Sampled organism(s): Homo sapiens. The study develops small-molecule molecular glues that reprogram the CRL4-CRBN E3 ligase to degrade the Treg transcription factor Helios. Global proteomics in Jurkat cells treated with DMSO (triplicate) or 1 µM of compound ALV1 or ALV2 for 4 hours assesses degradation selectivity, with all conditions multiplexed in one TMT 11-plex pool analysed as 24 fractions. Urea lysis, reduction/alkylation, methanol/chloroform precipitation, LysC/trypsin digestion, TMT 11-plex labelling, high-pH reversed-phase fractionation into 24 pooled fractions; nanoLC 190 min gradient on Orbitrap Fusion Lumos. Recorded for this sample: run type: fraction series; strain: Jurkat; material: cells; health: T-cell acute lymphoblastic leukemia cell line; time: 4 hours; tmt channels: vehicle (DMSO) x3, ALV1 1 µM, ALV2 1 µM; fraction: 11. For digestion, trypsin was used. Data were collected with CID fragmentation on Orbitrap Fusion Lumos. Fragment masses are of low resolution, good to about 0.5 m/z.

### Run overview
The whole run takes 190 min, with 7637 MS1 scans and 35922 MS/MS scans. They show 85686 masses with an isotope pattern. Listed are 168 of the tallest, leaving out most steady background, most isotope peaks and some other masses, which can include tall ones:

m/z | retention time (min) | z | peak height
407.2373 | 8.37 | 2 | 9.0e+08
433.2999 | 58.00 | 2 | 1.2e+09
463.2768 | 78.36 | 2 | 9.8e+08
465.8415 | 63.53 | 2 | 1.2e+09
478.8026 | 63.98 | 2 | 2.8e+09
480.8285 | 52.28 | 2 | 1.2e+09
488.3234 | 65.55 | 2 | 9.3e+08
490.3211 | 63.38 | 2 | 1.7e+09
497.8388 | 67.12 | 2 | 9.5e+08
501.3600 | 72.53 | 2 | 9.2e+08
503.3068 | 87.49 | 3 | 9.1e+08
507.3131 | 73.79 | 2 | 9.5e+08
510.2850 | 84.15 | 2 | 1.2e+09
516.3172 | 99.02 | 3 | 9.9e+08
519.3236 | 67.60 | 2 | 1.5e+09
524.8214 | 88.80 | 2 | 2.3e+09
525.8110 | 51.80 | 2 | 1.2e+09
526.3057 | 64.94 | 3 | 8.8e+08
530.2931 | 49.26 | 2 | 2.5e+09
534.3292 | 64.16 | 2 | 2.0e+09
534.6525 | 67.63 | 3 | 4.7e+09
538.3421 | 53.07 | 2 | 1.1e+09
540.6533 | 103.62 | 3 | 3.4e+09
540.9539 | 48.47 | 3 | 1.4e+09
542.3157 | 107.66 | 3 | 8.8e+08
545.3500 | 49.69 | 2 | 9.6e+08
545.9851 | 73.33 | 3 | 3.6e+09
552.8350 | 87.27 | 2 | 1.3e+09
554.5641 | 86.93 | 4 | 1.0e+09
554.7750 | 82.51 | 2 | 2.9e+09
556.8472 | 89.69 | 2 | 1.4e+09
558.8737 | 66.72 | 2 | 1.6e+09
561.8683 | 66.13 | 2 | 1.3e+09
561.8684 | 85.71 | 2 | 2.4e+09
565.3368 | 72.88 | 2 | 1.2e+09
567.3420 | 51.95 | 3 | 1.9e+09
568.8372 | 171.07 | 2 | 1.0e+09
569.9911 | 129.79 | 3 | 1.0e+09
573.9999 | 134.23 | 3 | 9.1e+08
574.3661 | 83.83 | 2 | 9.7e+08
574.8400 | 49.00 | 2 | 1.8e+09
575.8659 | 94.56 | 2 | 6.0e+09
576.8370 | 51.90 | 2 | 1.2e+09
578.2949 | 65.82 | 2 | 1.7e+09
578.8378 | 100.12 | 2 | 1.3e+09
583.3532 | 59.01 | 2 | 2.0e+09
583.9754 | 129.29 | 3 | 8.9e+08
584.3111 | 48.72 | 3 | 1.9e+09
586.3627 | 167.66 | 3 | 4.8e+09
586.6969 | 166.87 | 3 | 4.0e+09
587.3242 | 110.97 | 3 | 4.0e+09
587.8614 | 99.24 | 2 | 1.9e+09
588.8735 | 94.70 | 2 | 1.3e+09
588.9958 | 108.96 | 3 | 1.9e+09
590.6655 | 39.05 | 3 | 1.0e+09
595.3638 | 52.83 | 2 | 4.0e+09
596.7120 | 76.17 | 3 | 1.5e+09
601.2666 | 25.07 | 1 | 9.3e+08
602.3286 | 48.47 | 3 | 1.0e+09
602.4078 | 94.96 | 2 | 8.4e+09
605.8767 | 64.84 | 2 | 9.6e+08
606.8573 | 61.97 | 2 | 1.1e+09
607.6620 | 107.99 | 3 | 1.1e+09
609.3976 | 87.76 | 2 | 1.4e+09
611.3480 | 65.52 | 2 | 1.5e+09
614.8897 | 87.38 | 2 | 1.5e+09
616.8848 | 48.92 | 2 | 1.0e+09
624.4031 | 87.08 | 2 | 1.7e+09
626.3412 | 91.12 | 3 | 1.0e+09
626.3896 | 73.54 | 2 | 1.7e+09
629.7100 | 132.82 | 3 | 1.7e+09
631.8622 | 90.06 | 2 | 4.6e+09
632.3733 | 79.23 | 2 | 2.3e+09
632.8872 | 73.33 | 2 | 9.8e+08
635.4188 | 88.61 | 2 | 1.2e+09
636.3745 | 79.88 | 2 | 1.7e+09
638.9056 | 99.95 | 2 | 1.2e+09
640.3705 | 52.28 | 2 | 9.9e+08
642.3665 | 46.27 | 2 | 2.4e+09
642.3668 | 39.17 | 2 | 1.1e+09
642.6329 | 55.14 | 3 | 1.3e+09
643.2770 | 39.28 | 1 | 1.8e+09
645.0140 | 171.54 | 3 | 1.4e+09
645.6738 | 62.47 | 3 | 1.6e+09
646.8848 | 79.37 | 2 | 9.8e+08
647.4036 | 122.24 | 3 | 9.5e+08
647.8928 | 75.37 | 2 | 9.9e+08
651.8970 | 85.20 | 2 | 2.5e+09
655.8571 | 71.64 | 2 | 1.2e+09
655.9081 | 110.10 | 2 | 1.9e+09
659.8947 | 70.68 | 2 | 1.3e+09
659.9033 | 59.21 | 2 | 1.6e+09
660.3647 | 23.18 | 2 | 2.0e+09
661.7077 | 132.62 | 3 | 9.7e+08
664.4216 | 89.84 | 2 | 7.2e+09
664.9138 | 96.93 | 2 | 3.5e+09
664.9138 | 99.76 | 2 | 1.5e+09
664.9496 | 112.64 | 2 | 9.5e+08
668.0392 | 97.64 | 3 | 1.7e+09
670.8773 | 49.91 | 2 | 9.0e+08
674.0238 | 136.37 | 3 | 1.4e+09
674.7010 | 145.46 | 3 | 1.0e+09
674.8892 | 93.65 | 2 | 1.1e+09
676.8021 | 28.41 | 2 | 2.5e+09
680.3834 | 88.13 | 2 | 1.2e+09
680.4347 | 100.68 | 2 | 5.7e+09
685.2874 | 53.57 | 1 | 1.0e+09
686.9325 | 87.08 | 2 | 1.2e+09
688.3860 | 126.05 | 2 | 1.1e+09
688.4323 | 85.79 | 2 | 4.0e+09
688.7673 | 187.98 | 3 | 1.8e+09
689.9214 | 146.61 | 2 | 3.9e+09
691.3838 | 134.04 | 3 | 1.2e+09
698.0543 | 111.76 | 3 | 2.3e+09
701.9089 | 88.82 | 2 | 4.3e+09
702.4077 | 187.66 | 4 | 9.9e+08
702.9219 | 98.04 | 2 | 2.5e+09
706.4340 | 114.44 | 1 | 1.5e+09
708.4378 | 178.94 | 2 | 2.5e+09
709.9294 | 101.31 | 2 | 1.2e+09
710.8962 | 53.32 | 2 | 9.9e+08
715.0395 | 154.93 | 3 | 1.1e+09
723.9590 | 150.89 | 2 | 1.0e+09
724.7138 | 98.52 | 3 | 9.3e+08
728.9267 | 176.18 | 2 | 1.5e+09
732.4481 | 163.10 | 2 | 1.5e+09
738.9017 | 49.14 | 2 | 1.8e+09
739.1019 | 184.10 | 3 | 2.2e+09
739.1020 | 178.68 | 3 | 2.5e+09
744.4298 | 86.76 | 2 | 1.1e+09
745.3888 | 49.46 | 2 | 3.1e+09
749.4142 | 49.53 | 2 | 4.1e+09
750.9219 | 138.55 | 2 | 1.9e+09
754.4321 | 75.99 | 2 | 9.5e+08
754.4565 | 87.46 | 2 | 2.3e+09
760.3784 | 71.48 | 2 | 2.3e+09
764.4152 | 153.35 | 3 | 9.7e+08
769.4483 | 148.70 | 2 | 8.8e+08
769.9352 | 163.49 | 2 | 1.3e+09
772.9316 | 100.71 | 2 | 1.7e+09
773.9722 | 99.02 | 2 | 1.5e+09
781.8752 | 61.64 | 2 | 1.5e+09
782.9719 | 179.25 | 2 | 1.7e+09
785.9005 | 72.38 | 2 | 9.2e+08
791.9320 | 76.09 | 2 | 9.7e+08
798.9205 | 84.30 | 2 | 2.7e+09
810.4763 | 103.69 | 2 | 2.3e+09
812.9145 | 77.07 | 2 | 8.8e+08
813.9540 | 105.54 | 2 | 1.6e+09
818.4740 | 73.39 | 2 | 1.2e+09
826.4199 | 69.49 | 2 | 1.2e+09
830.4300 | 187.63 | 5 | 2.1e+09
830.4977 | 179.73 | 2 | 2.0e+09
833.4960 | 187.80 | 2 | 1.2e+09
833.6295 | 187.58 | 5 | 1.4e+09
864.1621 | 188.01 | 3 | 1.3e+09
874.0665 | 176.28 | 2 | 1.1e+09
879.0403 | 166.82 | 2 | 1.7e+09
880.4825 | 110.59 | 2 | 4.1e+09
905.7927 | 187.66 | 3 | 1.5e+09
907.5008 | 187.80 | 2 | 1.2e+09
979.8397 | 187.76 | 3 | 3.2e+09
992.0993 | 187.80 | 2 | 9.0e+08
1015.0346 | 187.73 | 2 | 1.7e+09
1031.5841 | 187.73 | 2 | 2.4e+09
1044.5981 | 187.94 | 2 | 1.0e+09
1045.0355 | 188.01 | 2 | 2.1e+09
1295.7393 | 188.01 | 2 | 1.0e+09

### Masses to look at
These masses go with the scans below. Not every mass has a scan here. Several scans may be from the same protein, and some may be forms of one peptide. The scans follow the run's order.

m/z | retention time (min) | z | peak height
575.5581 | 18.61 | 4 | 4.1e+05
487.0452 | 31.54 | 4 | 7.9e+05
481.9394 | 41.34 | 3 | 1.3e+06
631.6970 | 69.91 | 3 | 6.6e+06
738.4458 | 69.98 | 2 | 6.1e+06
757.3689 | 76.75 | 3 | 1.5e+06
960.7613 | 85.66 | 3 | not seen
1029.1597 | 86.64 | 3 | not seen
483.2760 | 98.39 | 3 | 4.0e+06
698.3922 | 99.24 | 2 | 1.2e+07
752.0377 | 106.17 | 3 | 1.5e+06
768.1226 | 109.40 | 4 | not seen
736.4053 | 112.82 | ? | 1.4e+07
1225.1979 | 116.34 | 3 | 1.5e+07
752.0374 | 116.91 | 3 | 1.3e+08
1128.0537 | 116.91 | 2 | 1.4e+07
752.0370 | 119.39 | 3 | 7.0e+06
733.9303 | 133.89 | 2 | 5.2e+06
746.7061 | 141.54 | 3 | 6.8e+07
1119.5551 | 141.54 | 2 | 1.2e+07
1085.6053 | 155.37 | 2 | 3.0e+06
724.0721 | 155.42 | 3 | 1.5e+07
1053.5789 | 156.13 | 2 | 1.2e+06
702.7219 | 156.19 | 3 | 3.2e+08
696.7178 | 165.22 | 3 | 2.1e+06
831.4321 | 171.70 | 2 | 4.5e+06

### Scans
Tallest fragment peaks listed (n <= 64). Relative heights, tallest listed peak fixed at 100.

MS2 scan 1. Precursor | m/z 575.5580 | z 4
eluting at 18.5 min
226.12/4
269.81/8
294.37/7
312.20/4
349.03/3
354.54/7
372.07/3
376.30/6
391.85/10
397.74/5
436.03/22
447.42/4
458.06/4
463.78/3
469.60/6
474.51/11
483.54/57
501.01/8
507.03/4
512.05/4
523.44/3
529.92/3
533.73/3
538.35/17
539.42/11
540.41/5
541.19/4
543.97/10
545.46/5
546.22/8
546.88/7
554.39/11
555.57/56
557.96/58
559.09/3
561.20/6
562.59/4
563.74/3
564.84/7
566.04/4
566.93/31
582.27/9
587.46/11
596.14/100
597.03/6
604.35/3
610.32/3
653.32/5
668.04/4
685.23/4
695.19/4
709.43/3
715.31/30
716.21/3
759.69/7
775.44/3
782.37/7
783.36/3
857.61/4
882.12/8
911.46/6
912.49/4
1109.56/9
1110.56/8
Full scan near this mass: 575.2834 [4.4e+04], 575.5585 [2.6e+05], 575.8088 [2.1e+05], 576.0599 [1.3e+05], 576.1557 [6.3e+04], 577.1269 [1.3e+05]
Fragment matches: 269.81 [y4++]; 312.20 [y2+]; 474.51 [b5-H2O++ or y12+++]; 483.54 [b5++]; 538.35 [y4+]; 555.57 [y9++]; 587.46 [b1+]; 596.14 [b7++]; 653.32 [y5+]; 668.04 [y11++]; 695.19 [b9++]; 782.37 [y6+]; 783.36 [y6+ isotope]; 911.46 [y7+]; 912.49 [y7+ isotope]; 1109.56 [y9+]
Matches:
1. (tmt)-K(tmt)PPPSPQPTEEDPEHR	firm, 99%
From: Protein OS-9 (OS9, Q13438)

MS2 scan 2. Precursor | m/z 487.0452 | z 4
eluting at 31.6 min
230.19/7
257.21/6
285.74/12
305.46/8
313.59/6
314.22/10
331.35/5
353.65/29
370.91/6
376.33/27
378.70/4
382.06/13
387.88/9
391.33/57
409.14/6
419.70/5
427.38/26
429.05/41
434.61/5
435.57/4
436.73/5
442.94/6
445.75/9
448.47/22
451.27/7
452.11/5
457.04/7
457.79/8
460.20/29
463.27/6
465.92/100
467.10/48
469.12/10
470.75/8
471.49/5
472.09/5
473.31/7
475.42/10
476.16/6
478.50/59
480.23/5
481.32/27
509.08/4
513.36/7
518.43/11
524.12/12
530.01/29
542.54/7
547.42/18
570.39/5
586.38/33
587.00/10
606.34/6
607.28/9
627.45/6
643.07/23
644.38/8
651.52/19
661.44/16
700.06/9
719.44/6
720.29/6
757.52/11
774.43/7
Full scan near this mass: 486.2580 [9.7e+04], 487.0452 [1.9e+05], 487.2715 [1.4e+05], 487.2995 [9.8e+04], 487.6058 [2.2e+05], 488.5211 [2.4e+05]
Fragment matches: 376.33 [y1+]; 387.88 [y5++]; 391.33 [b6+++]; 429.05 [b7+++]; 448.47 [b4++]; 530.01 [b5++]; 547.42 [y3+]; 586.38 [b6++]; 627.45 [b2-NH3+]; 643.07 [b7++]; 644.38 [b2+ or y4-NH3+]; 651.52 [y9++]; 661.44 [y4+]; 700.06 [b8++]; 774.43 [y5+]
Matches:
1. (tmt)-K(tmt)GNHYILNGNK(tmt)	firm, 99%
From: Isovaleryl-CoA dehydrogenase, mitochondrial (IVD, P26440)

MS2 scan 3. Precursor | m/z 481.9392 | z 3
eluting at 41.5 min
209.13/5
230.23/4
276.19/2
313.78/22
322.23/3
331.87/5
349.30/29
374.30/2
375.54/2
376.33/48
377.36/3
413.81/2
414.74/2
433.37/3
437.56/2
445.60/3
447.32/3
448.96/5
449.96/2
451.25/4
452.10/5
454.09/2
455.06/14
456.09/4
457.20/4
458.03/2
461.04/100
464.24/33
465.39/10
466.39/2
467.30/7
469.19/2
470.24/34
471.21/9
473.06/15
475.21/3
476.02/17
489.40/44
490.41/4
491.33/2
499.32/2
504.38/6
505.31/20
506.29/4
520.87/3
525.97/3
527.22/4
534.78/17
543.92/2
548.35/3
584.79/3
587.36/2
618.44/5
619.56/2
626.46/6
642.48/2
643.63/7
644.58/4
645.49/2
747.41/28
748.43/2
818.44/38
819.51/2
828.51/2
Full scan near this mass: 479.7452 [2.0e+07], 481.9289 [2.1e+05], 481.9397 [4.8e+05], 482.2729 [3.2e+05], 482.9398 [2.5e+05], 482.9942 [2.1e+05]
Fragment matches: 313.78 [y3++]; 349.30 [y4++]; 376.33 [y1+]; 377.36 [y1+ isotope]; 413.81 [y5++]; 470.24 [y6++]; 476.02 [parent-H2O+++]; 489.40 [y2+]; 490.41 [y2+ isotope]; 505.31 [b2+]; 506.29 [b2+ isotope]; 534.78 [b7++]; 618.44 [b3+]; 619.56 [b3+ isotope]; 626.46 [y3+]; 747.41 [b4+]; 748.43 [b4+ isotope]; 818.44 [b5+]; 819.51 [b5+ isotope]
Matches:
1. (tmt)-C(cam)DLEAHLK(tmt)	firm, 99%
From: Ligand of Numb protein X 2 (LNX2, Q8N448)

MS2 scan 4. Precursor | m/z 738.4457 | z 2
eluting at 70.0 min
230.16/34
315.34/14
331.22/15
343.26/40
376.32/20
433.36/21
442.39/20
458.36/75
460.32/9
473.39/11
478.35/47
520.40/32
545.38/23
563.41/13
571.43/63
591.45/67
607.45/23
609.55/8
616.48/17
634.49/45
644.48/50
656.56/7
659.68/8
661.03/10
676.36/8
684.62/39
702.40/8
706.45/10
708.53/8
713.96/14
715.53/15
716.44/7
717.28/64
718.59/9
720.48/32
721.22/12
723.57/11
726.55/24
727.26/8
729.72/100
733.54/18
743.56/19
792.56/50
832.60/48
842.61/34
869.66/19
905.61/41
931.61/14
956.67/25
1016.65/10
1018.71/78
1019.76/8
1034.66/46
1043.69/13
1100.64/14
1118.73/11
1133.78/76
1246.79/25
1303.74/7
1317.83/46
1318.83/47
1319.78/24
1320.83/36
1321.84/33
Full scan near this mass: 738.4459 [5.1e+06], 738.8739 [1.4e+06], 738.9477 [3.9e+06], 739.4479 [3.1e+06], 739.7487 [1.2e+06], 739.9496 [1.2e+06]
Fragment matches: 315.34 [a1+]; 343.26 [b1+]; 376.32 [y1+]; 433.36 [y2+]; 458.36 [b2+]; 520.40 [y3+]; 545.38 [b3+]; 616.48 [a4+ or y4-H2O+]; 634.49 [y4+]; 644.48 [b4+]; 715.53 [y5-H2O+ or a5+]; 729.72 [parent-H2O++]; 733.54 [y5+]; 743.56 [b5+]; 832.60 [y6+]; 842.61 [b6+]; 931.61 [y7+]; 956.67 [b7+]; 1018.71 [y8+]; 1019.76 [y8+ isotope]; 1043.69 [b8+]; 1100.64 [b9+]; 1133.78 [y9+]
Matches:
1. (tmt)-LDSVVVNSGK(tmt)	firm, 99%
From: Nuclear receptor coactivator 6 (NCOA6, Q14686)

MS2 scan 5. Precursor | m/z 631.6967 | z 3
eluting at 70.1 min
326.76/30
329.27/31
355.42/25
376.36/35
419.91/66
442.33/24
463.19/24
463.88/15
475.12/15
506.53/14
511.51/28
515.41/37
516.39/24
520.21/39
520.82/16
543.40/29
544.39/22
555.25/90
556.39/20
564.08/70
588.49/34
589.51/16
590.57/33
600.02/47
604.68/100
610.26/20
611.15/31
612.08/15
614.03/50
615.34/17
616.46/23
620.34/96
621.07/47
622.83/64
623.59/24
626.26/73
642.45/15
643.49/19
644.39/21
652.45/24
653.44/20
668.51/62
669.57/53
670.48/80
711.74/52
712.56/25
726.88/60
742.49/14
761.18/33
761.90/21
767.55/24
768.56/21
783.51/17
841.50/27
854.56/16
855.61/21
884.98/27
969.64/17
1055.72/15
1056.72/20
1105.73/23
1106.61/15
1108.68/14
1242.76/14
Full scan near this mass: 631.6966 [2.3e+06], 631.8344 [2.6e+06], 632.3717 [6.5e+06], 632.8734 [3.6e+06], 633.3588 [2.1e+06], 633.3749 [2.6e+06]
Fragment matches: 326.76 [b4++]; 329.27 [y3+]; 355.42 [b5++]; 419.91 [b6++]; 442.33 [y4+]; 511.51 [b8-H2O++]; 515.41 [b3+]; 520.21 [b8++]; 555.25 [y5+]; 556.39 [y5+ isotope]; 564.08 [b9++]; 652.45 [b4+]; 668.51 [y6+]; 726.88 [b12++]; 767.55 [y7+]; 854.56 [y8+]; 1055.72 [y10+]
Matches:
1. (tmt)-TALHGESNSVLIIGPR	firm, 99%
From: Origin recognition complex subunit 4 (ORC4, O43929)

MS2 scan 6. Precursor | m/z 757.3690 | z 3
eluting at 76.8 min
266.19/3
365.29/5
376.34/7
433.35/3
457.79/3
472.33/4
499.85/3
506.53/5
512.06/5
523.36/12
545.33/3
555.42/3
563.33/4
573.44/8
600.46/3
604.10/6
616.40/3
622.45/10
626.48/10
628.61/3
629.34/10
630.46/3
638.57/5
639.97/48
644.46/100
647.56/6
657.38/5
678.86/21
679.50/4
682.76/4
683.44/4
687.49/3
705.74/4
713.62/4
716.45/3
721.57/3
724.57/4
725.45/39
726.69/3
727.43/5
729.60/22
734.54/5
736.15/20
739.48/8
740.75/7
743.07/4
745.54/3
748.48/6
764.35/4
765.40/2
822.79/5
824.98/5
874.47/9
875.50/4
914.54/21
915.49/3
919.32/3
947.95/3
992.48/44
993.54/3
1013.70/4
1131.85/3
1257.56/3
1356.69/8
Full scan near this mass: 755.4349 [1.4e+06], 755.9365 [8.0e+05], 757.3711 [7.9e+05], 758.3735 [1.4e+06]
Fragment matches: 376.34 [y1+]; 457.79 [y5++]; 523.36 [y2+]; 563.33 [b3+]; 622.45 [y3+]; 629.34 [b10++]; 639.97 [y9++]; 678.86 [b11++]; 748.48 [y11++]; 824.98 [b13++]; 874.47 [b14++]; 914.54 [y5+]; 915.49 [y5+ isotope]; 992.48 [b7+]; 993.54 [b7+ isotope]; 1013.70 [y6+]; 1257.56 [b10+]; 1356.69 [b11+]
Matches:
1. (tmt)-M(ox)DAPDGC(cam)PPAVYEVM(ox)K(tmt)	firm, 99%
From: Tyrosine-protein kinase CSK (CSK, P41240)

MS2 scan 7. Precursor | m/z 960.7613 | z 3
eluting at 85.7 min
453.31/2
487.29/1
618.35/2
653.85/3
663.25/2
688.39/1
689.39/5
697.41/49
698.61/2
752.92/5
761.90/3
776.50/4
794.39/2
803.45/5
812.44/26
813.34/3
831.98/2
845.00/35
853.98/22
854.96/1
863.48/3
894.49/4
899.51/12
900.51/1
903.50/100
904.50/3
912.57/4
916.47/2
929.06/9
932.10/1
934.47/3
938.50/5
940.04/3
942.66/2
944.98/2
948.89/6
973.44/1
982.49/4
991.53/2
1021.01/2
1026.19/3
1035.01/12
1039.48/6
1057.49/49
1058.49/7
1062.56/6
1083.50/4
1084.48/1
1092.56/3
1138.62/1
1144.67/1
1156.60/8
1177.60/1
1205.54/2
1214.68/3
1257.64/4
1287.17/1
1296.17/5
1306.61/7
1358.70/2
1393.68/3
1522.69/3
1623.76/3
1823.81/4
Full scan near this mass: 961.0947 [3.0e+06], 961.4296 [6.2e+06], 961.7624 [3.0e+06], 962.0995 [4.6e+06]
Fragment matches: 453.31 [y3+]; 487.29 [b3+]; 618.35 [b4+]; 689.39 [b5+]; 697.41 [y5+]; 698.61 [y5+ isotope]; 752.92 [b13-H2O++]; 761.90 [b13++]; 776.50 [b6+]; 803.45 [b14-H2O++]; 812.44 [y6+]; 813.34 [y6+ isotope]; 853.98 [b15-H2O++]; 863.48 [b7+]; 899.51 [y7+]; 900.51 [y7+ isotope]; 903.50 [b16-H2O++]; 912.57 [b16++]; 934.47 [b8+]; 938.50 [y8-H2O+]; 982.49 [b18-H2O++]; 1026.19 [b19-H2O++]; 1035.01 [b19++]; 1039.48 [y9-H2O+]; 1057.49 [y9+]; 1058.49 [y9+ isotope]; 1062.56 [b9+]; 1083.50 [b20-H2O++]; 1092.56 [b20++]; 1156.60 [y10+]; 1177.60 [b10+]; 1214.68 [b22++]; 1257.64 [y11+]; 1296.17 [b23++]; 1306.61 [b11+]; 1358.70 [y12+]; 1393.68 [b12+]; 1522.69 [b13+]; 1623.76 [b14+]; 1823.81 [b16+]
Matches:
1. (tmt)-AGEMASSAQDESETTVTGSDPFYDR	firm, 99%
From: Kinesin-like protein KIF1B (KIF1B, O60333)

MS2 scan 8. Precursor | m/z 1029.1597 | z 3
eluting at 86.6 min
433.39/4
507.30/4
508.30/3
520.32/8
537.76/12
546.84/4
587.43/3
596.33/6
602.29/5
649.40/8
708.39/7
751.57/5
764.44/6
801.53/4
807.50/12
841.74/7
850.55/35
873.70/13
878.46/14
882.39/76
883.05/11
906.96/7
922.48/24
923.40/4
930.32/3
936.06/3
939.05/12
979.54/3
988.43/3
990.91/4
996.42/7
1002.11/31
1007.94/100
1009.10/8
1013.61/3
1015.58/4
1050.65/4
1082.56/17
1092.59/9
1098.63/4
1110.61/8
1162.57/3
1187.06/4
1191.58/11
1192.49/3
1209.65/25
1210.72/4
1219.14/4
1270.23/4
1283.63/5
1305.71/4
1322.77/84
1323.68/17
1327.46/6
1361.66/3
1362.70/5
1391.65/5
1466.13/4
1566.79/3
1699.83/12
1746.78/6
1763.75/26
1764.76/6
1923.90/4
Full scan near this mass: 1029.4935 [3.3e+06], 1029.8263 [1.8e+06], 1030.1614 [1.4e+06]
Fragment matches: 433.39 [y2+]; 507.30 [b2+]; 520.32 [y3+]; 649.40 [y4+]; 708.39 [b4+]; 764.44 [y5+]; 807.50 [b5+]; 873.70 [y13-H2O++]; 878.46 [y6+]; 882.39 [y13++]; 922.48 [b6+]; 923.40 [b6+ isotope]; 939.05 [y14++]; 979.54 [y15-H2O++]; 988.43 [y15++]; 1015.58 [y7+]; 1082.56 [y17++ or a8+]; 1092.59 [b8-H2O+]; 1110.61 [b8+]; 1162.57 [y8+]; 1191.58 [b9-H2O+]; 1192.49 [b9-H2O+ isotope]; 1209.65 [b9+]; 1210.72 [b9+ isotope]; 1219.14 [b19++]; 1283.63 [b20++]; 1305.71 [b10-NH3+]; 1322.77 [b10+]; 1323.68 [b10+ isotope]; 1362.70 [y22-H2O++]; 1391.65 [y10+]; 1566.79 [b12+]; 1746.78 [y13-NH3+]; 1763.75 [y13+]; 1764.76 [y13+ isotope]; 1923.90 [b15+]
Matches:
1. (tmt)-NYSNVDTSVIPFQNDM(ox)HNDESGK(tmt)	firm, 99%
From: PMS1 protein homolog 1 (PMS1, P54277)

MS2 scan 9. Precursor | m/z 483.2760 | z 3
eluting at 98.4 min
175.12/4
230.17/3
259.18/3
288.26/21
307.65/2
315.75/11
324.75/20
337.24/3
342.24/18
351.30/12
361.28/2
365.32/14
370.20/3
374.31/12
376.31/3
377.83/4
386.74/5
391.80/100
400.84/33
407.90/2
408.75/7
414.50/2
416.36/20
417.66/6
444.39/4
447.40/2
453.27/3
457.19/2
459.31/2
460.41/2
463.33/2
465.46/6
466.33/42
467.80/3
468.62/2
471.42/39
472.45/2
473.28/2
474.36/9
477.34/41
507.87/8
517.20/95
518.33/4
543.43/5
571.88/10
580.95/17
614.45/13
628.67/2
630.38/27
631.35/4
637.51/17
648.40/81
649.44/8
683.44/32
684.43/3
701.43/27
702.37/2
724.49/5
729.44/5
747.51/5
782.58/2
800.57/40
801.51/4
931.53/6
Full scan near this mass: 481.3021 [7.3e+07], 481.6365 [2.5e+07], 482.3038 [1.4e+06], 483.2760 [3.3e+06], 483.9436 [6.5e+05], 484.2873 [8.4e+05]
Fragment matches: 175.12 [y1+]; 259.18 [y4++]; 288.26 [y2+]; 315.75 [y5-H2O++]; 324.75 [y5++]; 342.24 [b5-H2O++]; 351.30 [b5++]; 365.32 [y6-H2O++]; 374.31 [y6++]; 391.80 [b6-H2O++]; 400.84 [b6++]; 416.36 [y3+]; 453.27 [y8++]; 466.33 [b7++]; 477.34 [parent-H2O+++]; 507.87 [b8-H2O++]; 517.20 [b8++ or y4+]; 543.43 [b3+]; 571.88 [b9-H2O++]; 580.95 [b9++]; 614.45 [b4+]; 630.38 [y5-H2O+]; 637.51 [b10++]; 648.40 [y5+]; 649.44 [y5+ isotope]; 683.44 [b5-H2O+]; 684.43 [b5-H2O+ isotope]; 701.43 [b5+]; 702.37 [b5+ isotope]; 729.44 [y6-H2O+]; 747.51 [y6+]; 800.57 [b6+]; 801.51 [b6+ isotope]; 931.53 [b7+]
Matches:
1. (tmt)-LAEASVMTQLR	firm, 99%
From: Tyrosine-protein kinase CSK (CSK, P41240)

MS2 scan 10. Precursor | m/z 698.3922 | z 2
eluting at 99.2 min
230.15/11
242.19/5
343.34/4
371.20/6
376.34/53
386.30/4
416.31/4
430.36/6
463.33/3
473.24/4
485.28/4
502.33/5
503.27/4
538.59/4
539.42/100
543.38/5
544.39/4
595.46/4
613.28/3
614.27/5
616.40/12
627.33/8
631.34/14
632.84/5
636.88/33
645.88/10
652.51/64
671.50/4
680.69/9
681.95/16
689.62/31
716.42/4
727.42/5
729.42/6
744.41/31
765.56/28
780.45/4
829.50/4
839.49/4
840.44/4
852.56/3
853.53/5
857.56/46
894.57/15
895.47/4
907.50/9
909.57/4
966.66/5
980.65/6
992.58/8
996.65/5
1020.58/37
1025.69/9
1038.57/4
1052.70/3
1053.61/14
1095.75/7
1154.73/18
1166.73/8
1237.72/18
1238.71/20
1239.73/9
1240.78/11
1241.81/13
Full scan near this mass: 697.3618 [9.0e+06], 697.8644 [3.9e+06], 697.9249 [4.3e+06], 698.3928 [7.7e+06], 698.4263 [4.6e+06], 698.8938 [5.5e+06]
Fragment matches: 242.19 [b2+]; 343.34 [a3+]; 371.20 [b3+]; 376.34 [y1+]; 485.28 [b4-NH3+]; 502.33 [b4+]; 539.42 [y2+]; 613.28 [b5-H2O+]; 614.27 [b5-NH3+]; 631.34 [b5+]; 652.51 [y3+]; 689.62 [parent-H2O++]; 716.42 [a6+]; 727.42 [b6-NH3+]; 744.41 [b6+]; 765.56 [y4+]; 829.50 [a7+]; 839.49 [b7-H2O+]; 840.44 [b7-NH3+]; 857.56 [b7+]; 894.57 [y5+]; 895.47 [y5+ isotope]; 992.58 [a8+]; 1020.58 [b8+]; 1025.69 [y6+]; 1154.73 [y7+]
Matches:
1. LQEMEILYK(tmt)	firm, 99%
From: Kinesin-like protein KIF1B (KIF1B, O60333)

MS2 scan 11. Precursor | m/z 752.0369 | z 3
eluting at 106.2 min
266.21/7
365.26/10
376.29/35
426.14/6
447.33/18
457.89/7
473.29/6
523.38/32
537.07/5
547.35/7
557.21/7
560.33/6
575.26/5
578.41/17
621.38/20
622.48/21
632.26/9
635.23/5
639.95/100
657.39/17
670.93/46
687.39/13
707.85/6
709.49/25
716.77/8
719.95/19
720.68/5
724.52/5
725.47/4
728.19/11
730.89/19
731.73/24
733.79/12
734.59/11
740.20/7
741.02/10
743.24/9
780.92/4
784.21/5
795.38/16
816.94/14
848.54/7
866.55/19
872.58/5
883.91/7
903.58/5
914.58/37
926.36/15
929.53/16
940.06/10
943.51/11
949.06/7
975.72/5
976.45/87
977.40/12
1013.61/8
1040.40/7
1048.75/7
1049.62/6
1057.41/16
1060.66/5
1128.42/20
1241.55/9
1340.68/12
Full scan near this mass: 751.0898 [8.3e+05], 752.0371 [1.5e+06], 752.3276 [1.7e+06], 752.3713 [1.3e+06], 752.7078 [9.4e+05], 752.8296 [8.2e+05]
Compared with scan 6, this peptide measures about 16.00 Da lighter. Recurring here: that scan's y1+, y2+, y3+, y5+, y5++, y6+ and y9++. Shifted by that mass, divided by the ion's charge: scan 6's b3+ to 547.35, b7+ to 976.45, b10+ to 1241.55, b10++ to 621.38, b11+ to 1340.68.
Fragment matches: 376.29 [y1+]; 457.89 [y5++]; 523.38 [y2+]; 547.35 [b3+]; 621.38 [b10++]; 622.48 [y3+]; 639.95 [y9++]; 670.93 [b11++]; 719.95 [y10++]; 816.94 [b13++]; 866.55 [b14++]; 914.58 [y5+]; 940.06 [b15++]; 976.45 [b7+]; 977.40 [b7+ isotope]; 1013.61 [y6+]; 1241.55 [b10+]; 1340.68 [b11+]
Matches:
1. (tmt)-MDAPDGC(cam)PPAVYEVM(ox)K(tmt)	firm, 99%
From: Tyrosine-protein kinase CSK (CSK, P41240)

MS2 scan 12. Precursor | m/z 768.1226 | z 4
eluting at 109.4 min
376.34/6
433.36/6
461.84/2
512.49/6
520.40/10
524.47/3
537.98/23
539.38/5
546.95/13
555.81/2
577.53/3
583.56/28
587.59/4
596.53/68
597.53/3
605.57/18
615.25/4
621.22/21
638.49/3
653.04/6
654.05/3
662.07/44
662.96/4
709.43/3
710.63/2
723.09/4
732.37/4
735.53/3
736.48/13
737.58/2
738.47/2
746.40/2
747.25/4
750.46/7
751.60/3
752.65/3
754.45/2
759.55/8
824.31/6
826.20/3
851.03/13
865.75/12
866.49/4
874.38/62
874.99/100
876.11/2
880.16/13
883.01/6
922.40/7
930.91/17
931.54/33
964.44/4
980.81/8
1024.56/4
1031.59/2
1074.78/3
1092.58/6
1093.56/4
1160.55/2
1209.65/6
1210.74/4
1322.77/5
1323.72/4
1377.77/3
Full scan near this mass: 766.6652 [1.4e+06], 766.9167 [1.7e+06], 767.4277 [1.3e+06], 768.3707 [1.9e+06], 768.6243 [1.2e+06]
Against scan 8, the neutral mass is about 16.00 Da lighter. Recurring here: scan 8's b6+, b9+, b10+, y2+ and y3+. Shifted by that mass, divided by the ion's charge: that scan's y13++ to 874.38, y14++ to 930.91, y15++ to 980.81.
Fragment matches: 376.34 [y1+]; 433.36 [y2+]; 520.40 [y3+]; 583.56 [y13+++]; 605.57 [b9++]; 621.22 [y14+++]; 662.07 [b10++]; 746.40 [y5-H2O+]; 752.65 [y11++]; 865.75 [y13-H2O++ or y13-NH3++]; 874.38 [y13++]; 922.40 [b6+]; 930.91 [y14++]; 980.81 [y15++]; 1074.78 [y17++]; 1092.58 [b8-H2O+]; 1209.65 [b9+]; 1210.74 [b9+ isotope]; 1322.77 [b10+]; 1323.72 [b10+ isotope]
Matches:
1. (tmt)-NYSNVDTSVIPFQNDMHNDESGK(tmt)	good, 90%
From: PMS1 protein homolog 1 (PMS1, P54277)

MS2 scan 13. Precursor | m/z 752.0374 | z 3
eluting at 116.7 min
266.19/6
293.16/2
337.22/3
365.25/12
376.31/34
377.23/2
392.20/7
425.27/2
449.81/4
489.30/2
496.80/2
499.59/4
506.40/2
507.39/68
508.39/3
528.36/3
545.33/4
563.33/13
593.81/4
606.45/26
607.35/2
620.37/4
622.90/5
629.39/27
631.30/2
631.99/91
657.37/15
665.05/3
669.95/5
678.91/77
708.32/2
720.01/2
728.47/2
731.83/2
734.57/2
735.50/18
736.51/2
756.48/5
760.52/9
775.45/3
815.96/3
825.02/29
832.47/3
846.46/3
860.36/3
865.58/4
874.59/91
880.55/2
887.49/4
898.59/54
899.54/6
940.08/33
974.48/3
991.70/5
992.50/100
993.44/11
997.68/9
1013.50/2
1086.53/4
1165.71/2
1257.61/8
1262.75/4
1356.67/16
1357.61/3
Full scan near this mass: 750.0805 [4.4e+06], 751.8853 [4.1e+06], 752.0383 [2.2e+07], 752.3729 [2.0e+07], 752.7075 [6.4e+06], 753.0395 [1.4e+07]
Compared with scan 6, this peptide measures about 15.99 Da lighter. The peaks in common include scan 6's b7+, b10+, b10++, b11+, b11++, b13++, b14++ and y1+. Moved by the same mass, divided by the ion's charge: that scan's y2+ to 507.39, y3+ to 606.45, y5+ to 898.59, y5++ to 449.81, y6+ to 997.68.
Fragment matches: 376.31 [y1+]; 449.81 [y5++]; 507.39 [y2+]; 508.39 [y2+ isotope]; 563.33 [b3+]; 593.81 [b9++]; 606.45 [y3+]; 607.35 [y3+ isotope]; 620.37 [b10-H2O++]; 629.39 [b10++]; 631.99 [y9++]; 669.95 [b11-H2O++]; 678.91 [b11++]; 735.50 [y4+]; 736.51 [y4+ isotope]; 760.52 [b12++]; 775.45 [b5+]; 815.96 [b13-H2O++]; 825.02 [b13++]; 832.47 [b6+]; 846.46 [y13++]; 865.58 [b14-H2O++]; 874.59 [b14++]; 880.55 [y5-H2O+]; 898.59 [y5+]; 899.54 [y5+ isotope]; 974.48 [b7-H2O+]; 992.50 [b7+]; 993.44 [b7+ isotope]; 997.68 [y6+]; 1165.71 [y8+]; 1257.61 [b10+]; 1262.75 [y9+]; 1356.67 [b11+]; 1357.61 [b11+ isotope]
Matches:
1. (tmt)-M(ox)DAPDGC(cam)PPAVYEVMK(tmt)	firm, 99%
From: Tyrosine-protein kinase CSK (CSK, P41240)

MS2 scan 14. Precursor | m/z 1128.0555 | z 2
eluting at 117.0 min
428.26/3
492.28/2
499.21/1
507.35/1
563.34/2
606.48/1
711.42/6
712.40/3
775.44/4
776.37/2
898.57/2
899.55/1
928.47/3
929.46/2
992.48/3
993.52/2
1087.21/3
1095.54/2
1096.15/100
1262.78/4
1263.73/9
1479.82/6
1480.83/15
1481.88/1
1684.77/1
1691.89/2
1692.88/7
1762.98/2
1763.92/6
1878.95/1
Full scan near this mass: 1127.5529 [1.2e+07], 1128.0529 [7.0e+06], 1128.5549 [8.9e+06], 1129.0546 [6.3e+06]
Fragment matches: 492.28 [b2+]; 507.35 [y2+]; 563.34 [b3+]; 606.48 [y3+]; 775.44 [b5+]; 776.37 [b5+ isotope]; 898.57 [y5+]; 899.55 [y5+ isotope]; 992.48 [b7+]; 993.52 [b7+ isotope]; 1262.78 [y9+]; 1479.82 [y11+]; 1691.89 [y13+]; 1762.98 [y14+]; 1878.95 [b15+]
Matches:
1. (tmt)-M(ox)DAPDGC(cam)PPAVYEVMK(tmt) via the M+1 peak	good, 90%
From: Tyrosine-protein kinase CSK (CSK, P41240)

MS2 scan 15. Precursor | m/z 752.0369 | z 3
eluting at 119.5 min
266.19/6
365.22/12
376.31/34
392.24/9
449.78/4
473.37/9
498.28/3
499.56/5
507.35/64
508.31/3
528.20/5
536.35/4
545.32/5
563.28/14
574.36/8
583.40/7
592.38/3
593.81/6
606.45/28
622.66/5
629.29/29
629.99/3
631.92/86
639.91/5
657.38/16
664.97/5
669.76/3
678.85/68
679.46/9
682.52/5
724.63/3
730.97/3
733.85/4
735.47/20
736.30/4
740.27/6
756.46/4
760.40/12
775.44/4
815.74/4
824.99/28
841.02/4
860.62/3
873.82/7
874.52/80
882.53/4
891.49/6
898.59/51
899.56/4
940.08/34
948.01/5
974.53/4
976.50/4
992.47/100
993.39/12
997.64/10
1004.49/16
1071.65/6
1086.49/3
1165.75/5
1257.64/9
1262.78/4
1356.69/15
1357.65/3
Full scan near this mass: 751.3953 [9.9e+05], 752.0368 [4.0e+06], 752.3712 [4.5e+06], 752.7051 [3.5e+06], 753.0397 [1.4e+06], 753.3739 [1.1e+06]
Same precursor as scan 13, but 3 min later. Shared peaks include scan 13's y3+, y4+, y5+, y5++, y6+, y8+, y9+ and y9++.
Fragment matches: 376.31 [y1+]; 449.78 [y5++]; 507.35 [y2+]; 508.31 [y2+ isotope]; 536.35 [b8-H2O++]; 563.28 [b3+]; 574.36 [y8-H2O++]; 583.40 [y8++]; 593.81 [b9++]; 606.45 [y3+]; 629.29 [b10++]; 631.92 [y9++]; 678.85 [b11++]; 735.47 [y4+]; 736.30 [y4+ isotope]; 760.40 [b12++]; 775.44 [b5+]; 824.99 [b13++]; 874.52 [b14++]; 898.59 [y5+]; 899.56 [y5+ isotope]; 974.53 [b7-H2O+]; 992.47 [b7+]; 993.39 [b7+ isotope]; 997.64 [y6+]; 1165.75 [y8+]; 1257.64 [b10+]; 1262.78 [y9+]; 1356.69 [b11+]; 1357.65 [b11+ isotope]
Matches:
1. (tmt)-M(ox)DAPDGC(cam)PPAVYEVMK(tmt)	firm, 99%
From: Tyrosine-protein kinase CSK (CSK, P41240)

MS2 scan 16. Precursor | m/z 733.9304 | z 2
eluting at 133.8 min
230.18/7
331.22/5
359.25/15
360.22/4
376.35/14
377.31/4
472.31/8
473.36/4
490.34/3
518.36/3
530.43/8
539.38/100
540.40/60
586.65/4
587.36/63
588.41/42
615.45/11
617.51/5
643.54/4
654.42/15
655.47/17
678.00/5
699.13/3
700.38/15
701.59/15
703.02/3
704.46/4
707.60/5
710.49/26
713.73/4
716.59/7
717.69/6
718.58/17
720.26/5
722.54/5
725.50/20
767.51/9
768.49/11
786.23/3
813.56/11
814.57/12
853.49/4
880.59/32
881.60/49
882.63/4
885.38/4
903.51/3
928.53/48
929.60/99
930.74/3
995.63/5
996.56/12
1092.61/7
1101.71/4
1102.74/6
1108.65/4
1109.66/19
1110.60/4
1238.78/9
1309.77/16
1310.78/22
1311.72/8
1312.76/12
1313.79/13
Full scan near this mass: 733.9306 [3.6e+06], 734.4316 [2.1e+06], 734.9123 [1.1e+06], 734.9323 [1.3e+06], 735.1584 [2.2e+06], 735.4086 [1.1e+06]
Fragment matches: 331.22 [a1+]; 359.25 [b1+]; 360.22 [b1+ isotope]; 376.35 [y1+]; 377.31 [y1+ isotope]; 472.31 [b2+]; 539.38 [y2+]; 587.36 [b3+]; 654.42 [y3+]; 700.38 [b4+]; 767.51 [y4+]; 813.56 [b5+]; 880.59 [y5+]; 928.53 [b6+]; 995.63 [y6+]; 1108.65 [y7+]
Matches:
1. (tmt)-ELDLIDYK(tmt)	firm, 99%
From: Transcription factor E2F7 (E2F7, Q96AV8)

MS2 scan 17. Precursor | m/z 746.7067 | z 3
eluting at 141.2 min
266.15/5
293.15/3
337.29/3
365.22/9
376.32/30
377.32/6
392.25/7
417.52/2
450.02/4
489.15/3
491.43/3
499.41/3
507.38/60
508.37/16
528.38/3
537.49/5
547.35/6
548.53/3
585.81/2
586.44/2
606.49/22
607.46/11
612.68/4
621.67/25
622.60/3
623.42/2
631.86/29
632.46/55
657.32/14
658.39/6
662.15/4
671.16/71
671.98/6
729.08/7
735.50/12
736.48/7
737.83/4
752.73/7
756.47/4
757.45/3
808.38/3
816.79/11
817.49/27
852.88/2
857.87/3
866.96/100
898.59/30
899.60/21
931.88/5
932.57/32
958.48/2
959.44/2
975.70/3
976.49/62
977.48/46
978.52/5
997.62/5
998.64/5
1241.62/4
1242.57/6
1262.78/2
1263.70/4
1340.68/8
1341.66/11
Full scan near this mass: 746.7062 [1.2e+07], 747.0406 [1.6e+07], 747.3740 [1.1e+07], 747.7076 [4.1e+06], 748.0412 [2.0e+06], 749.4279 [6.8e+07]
Against scan 11, the neutral mass is about 15.99 Da lighter. Recurring here: that scan's b3+, b7+, b10+, b10++, b11+, b11++, b13++ and y1+. Shifted by that mass, divided by the ion's charge: scan 11's y2+ to 507.38, y3+ to 606.49, y5+ to 898.59, y6+ to 997.62, y9++ to 631.86.
Fragment matches: 376.32 [y1+]; 377.32 [y1+ isotope]; 499.41 [y6++]; 507.38 [y2+]; 508.37 [y2+ isotope]; 528.38 [b8-H2O++]; 537.49 [b8++]; 547.35 [b3+]; 585.81 [b9++]; 606.49 [y3+]; 607.46 [y3+ isotope]; 621.67 [b10++]; 631.86 [y9++]; 671.16 [b11++]; 735.50 [y4+]; 736.48 [y4+ isotope]; 816.79 [b13++]; 898.59 [y5+]; 899.60 [y5+ isotope]; 958.48 [b7-H2O+]; 976.49 [b7+]; 977.48 [b7+ isotope]; 997.62 [y6+]; 1241.62 [b10+]; 1262.78 [y9+]; 1340.68 [b11+]
Matches:
1. (tmt)-MDAPDGC(cam)PPAVYEVMK(tmt)	firm, 99%
From: Tyrosine-protein kinase CSK (CSK, P41240)

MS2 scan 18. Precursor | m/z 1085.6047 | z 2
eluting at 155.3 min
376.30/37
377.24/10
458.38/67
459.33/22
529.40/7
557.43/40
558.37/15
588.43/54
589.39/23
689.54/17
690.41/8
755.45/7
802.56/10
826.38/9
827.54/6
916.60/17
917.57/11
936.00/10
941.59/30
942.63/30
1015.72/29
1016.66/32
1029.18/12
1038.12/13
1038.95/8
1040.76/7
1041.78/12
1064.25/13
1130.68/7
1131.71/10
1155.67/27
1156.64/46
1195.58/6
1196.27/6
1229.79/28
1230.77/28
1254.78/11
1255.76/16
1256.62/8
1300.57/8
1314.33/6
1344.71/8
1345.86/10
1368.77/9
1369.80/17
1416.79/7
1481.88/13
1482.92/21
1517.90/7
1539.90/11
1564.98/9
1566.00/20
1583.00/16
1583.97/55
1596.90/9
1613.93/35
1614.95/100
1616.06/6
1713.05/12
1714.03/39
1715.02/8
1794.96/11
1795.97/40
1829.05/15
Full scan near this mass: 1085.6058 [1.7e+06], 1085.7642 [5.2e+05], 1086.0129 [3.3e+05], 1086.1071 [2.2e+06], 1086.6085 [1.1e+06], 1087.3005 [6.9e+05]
Fragment matches: 376.30 [y1+]; 377.24 [y1+ isotope]; 458.38 [b2+]; 459.33 [b2+ isotope]; 529.40 [a3+]; 557.43 [b3+]; 558.37 [b3+ isotope]; 588.43 [y3+]; 589.39 [y3+ isotope]; 689.54 [y4+]; 690.41 [y4+ isotope]; 755.45 [b5+]; 802.56 [y5+]; 916.60 [y6+]; 917.57 [y6+ isotope]; 941.59 [b7+]; 1015.72 [y7+]; 1040.76 [b8+]; 1130.68 [y8+]; 1155.67 [b9+]; 1229.79 [y9+]; 1254.78 [b10+]; 1344.71 [y10+]; 1368.77 [b11+]; 1481.88 [b12+]; 1564.98 [b13-H2O+]; 1583.00 [b13+]; 1596.90 [y13-NH3+]; 1613.93 [y13+]; 1713.05 [y14+]; 1794.96 [b15+]
Matches:
1. (tmt)-IDVPTADVDVNLTPDK(tmt)	firm, 99%
From: PMS1 protein homolog 1 (PMS1, P54277)

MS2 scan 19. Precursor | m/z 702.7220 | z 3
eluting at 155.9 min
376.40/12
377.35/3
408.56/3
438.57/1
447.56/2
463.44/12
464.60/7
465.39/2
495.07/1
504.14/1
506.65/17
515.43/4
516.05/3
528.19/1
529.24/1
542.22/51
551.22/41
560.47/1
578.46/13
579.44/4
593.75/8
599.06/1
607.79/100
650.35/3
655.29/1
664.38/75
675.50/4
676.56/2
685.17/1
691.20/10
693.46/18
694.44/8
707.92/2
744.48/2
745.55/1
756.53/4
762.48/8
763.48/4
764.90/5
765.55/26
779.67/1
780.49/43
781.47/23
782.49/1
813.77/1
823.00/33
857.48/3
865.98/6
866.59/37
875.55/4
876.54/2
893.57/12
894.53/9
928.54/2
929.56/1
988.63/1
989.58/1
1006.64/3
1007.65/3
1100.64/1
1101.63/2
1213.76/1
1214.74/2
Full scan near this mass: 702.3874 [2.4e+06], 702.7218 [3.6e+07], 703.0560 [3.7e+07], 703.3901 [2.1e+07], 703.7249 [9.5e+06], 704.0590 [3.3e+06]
Fragment matches: 376.40 [y1+]; 377.35 [b1+]; 408.56 [b5++]; 463.44 [y2+]; 506.65 [b7-H2O++]; 515.43 [b7++]; 551.22 [b8++]; 578.46 [y3+]; 579.44 [y3+ isotope]; 607.79 [b9++]; 664.38 [b10++]; 675.50 [y4-H2O+]; 676.56 [y4-H2O+ isotope]; 693.46 [y4+]; 694.44 [y4+ isotope]; 744.48 [b4+]; 745.55 [b4+ isotope]; 762.48 [y5-H2O+]; 764.90 [b12++]; 780.49 [y5+]; 781.47 [y5+ isotope]; 875.55 [y6-H2O+]; 893.57 [y6+]; 894.53 [y6+ isotope]; 1006.64 [y7+]; 1100.64 [b8+]; 1213.76 [b9+]
Matches:
1. (tmt)-FHTEALTALLSDDSK(tmt)	firm, 99%
From: Eukaryotic peptide chain release factor subunit 1 (ETF1, P62495)

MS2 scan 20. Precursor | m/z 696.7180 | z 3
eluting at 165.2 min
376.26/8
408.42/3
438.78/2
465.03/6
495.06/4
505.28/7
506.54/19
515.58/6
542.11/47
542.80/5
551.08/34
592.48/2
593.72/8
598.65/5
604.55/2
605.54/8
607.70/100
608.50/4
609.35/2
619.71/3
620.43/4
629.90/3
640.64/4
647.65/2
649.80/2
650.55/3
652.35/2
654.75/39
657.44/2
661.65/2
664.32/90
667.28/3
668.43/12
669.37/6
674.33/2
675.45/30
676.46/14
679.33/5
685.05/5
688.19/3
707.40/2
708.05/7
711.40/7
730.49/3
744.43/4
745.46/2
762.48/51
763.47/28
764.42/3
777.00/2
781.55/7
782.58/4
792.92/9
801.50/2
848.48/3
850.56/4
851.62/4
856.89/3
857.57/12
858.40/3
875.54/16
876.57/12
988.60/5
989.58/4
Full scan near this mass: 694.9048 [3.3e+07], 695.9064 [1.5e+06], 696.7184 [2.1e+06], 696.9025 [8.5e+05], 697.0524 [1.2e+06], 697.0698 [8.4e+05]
Fragment matches: 376.26 [y1+]; 506.54 [b7-H2O++]; 542.11 [b8-H2O++]; 551.08 [b8++]; 607.70 [b9++]; 664.32 [b10++]; 675.45 [y4+]; 676.46 [y4+ isotope]; 762.48 [y5+]; 763.47 [y5+ isotope]; 875.54 [y6+]; 988.60 [y7+]; 989.58 [y7+ isotope]
Matches:
1. (tmt)-FHTEALTALLSDD(-h2o)SK(tmt)	tentative, 40%
2. (tmt)-FHTEALTALLSD(-h2o)DSK(tmt)	speculative, 25%
3. (tmt)-FHTEALTALLSDDS(-h2o)K(tmt)	speculative, 20%
The doubt is over which residue is modified.
From: Eukaryotic peptide chain release factor subunit 1 (ETF1, P62495)

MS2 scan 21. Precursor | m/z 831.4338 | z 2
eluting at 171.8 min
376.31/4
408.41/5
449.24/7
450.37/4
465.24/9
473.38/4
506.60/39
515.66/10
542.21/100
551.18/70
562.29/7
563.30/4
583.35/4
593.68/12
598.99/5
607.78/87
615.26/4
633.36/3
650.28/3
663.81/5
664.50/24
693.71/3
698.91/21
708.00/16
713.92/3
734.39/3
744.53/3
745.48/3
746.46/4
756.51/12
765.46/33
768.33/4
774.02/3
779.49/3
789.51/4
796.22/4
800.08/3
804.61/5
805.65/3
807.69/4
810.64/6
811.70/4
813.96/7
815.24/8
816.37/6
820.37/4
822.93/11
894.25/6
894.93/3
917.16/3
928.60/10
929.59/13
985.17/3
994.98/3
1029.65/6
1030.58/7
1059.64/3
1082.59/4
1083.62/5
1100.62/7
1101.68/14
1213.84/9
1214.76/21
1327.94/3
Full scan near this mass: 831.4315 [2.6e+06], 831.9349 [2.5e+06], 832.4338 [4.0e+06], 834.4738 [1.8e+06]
Against scan 19, this peptide measures about 444.29 Da lighter. Shared peaks include that scan's b4+, b8+, b8++, b9+ and b9++. Moved by the same mass: that scan's y6+ to 449.24 (y4+ here), y7+ to 562.29 (y5+ here).
Fragment matches: 449.24 [y4+]; 551.18 [b8++]; 562.29 [y5+]; 607.78 [b9++]; 633.36 [y6+]; 734.39 [y7+]; 744.53 [b4+]; 928.60 [b6+]; 1029.65 [b7+]; 1082.59 [b8-H2O+]; 1100.62 [b8+]; 1213.84 [b9+]
Matches:
1. (tmt)-FHTEALTALLSDD	firm, 99%
From: Eukaryotic peptide chain release factor subunit 1 (ETF1, P62495)

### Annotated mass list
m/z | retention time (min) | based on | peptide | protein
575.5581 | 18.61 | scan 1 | (tmt)-K(tmt)PPPSPQPTEEDPEHR | OS9
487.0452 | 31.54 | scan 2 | (tmt)-K(tmt)GNHYILNGNK(tmt) | IVD
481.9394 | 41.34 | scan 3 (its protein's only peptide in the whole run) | (tmt)-C(cam)DLEAHLK(tmt) | LNX2 (rests on one peptide)
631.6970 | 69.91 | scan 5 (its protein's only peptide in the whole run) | (tmt)-TALHGESNSVLIIGPR | ORC4 (rests on one peptide)
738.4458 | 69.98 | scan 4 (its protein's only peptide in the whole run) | (tmt)-LDSVVVNSGK(tmt) | NCOA6 (rests on one peptide)
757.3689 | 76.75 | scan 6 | (tmt)-M(ox)DAPDGC(cam)PPAVYEVM(ox)K(tmt) | CSK
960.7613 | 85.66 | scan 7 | (tmt)-AGEMASSAQDESETTVTGSDPFYDR | KIF1B
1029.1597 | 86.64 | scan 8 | (tmt)-NYSNVDTSVIPFQNDM(ox)HNDESGK(tmt) | PMS1
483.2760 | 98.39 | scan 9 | (tmt)-LAEASVMTQLR | CSK
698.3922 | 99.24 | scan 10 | LQEMEILYK(tmt) | KIF1B
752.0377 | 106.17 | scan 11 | (tmt)-MDAPDGC(cam)PPAVYEVM(ox)K(tmt) | CSK
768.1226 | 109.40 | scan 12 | (tmt)-NYSNVDTSVIPFQNDMHNDESGK(tmt) | PMS1
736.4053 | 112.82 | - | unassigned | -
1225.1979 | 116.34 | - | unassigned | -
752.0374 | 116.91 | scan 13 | (tmt)-M(ox)DAPDGC(cam)PPAVYEVMK(tmt) | CSK
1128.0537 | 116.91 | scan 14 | (tmt)-M(ox)DAPDGC(cam)PPAVYEVMK(tmt) via the M+1 peak | CSK
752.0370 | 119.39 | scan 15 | (tmt)-M(ox)DAPDGC(cam)PPAVYEVMK(tmt) | CSK
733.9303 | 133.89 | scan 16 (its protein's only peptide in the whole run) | (tmt)-ELDLIDYK(tmt) | E2F7 (rests on one peptide)
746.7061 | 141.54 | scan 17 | (tmt)-MDAPDGC(cam)PPAVYEVMK(tmt) | CSK
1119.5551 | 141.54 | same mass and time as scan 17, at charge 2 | (tmt)-MDAPDGC(cam)PPAVYEVMK(tmt) | CSK
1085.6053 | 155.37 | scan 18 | (tmt)-IDVPTADVDVNLTPDK(tmt) | PMS1
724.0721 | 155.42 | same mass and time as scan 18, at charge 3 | (tmt)-IDVPTADVDVNLTPDK(tmt) | PMS1
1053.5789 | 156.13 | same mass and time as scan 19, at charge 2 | (tmt)-FHTEALTALLSDDSK(tmt) | ETF1
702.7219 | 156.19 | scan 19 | (tmt)-FHTEALTALLSDDSK(tmt) | ETF1
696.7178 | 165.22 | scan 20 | (tmt)-FHTEALTALLSDD(-h2o)SK(tmt) (site uncertain) | ETF1
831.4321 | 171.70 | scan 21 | (tmt)-FHTEALTALLSDD | ETF1

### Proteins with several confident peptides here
- Scans 6, 9, 11, 13, 14, 15 and 17: 2 peptides of Tyrosine-protein kinase CSK (CSK, P41240). These scans cover residues 234-244 and 405-420 of its 450 residues.
- Scans 7 and 10: 2 peptides of Kinesin-like protein KIF1B (KIF1B, O60333). These scans cover residues 682-690 and 859-883 of its 1816 residues.
- Scans 8, 12 and 18: 2 peptides of PMS1 protein homolog 1 (PMS1, P54277). These scans cover residues 299-314 and 379-401 of its 932 residues.
- Scans 19, 20 and 21: 2 peptides of Eukaryotic peptide chain release factor subunit 1 (ETF1, P62495). These scans cover residues 131-145 of its 437 residues.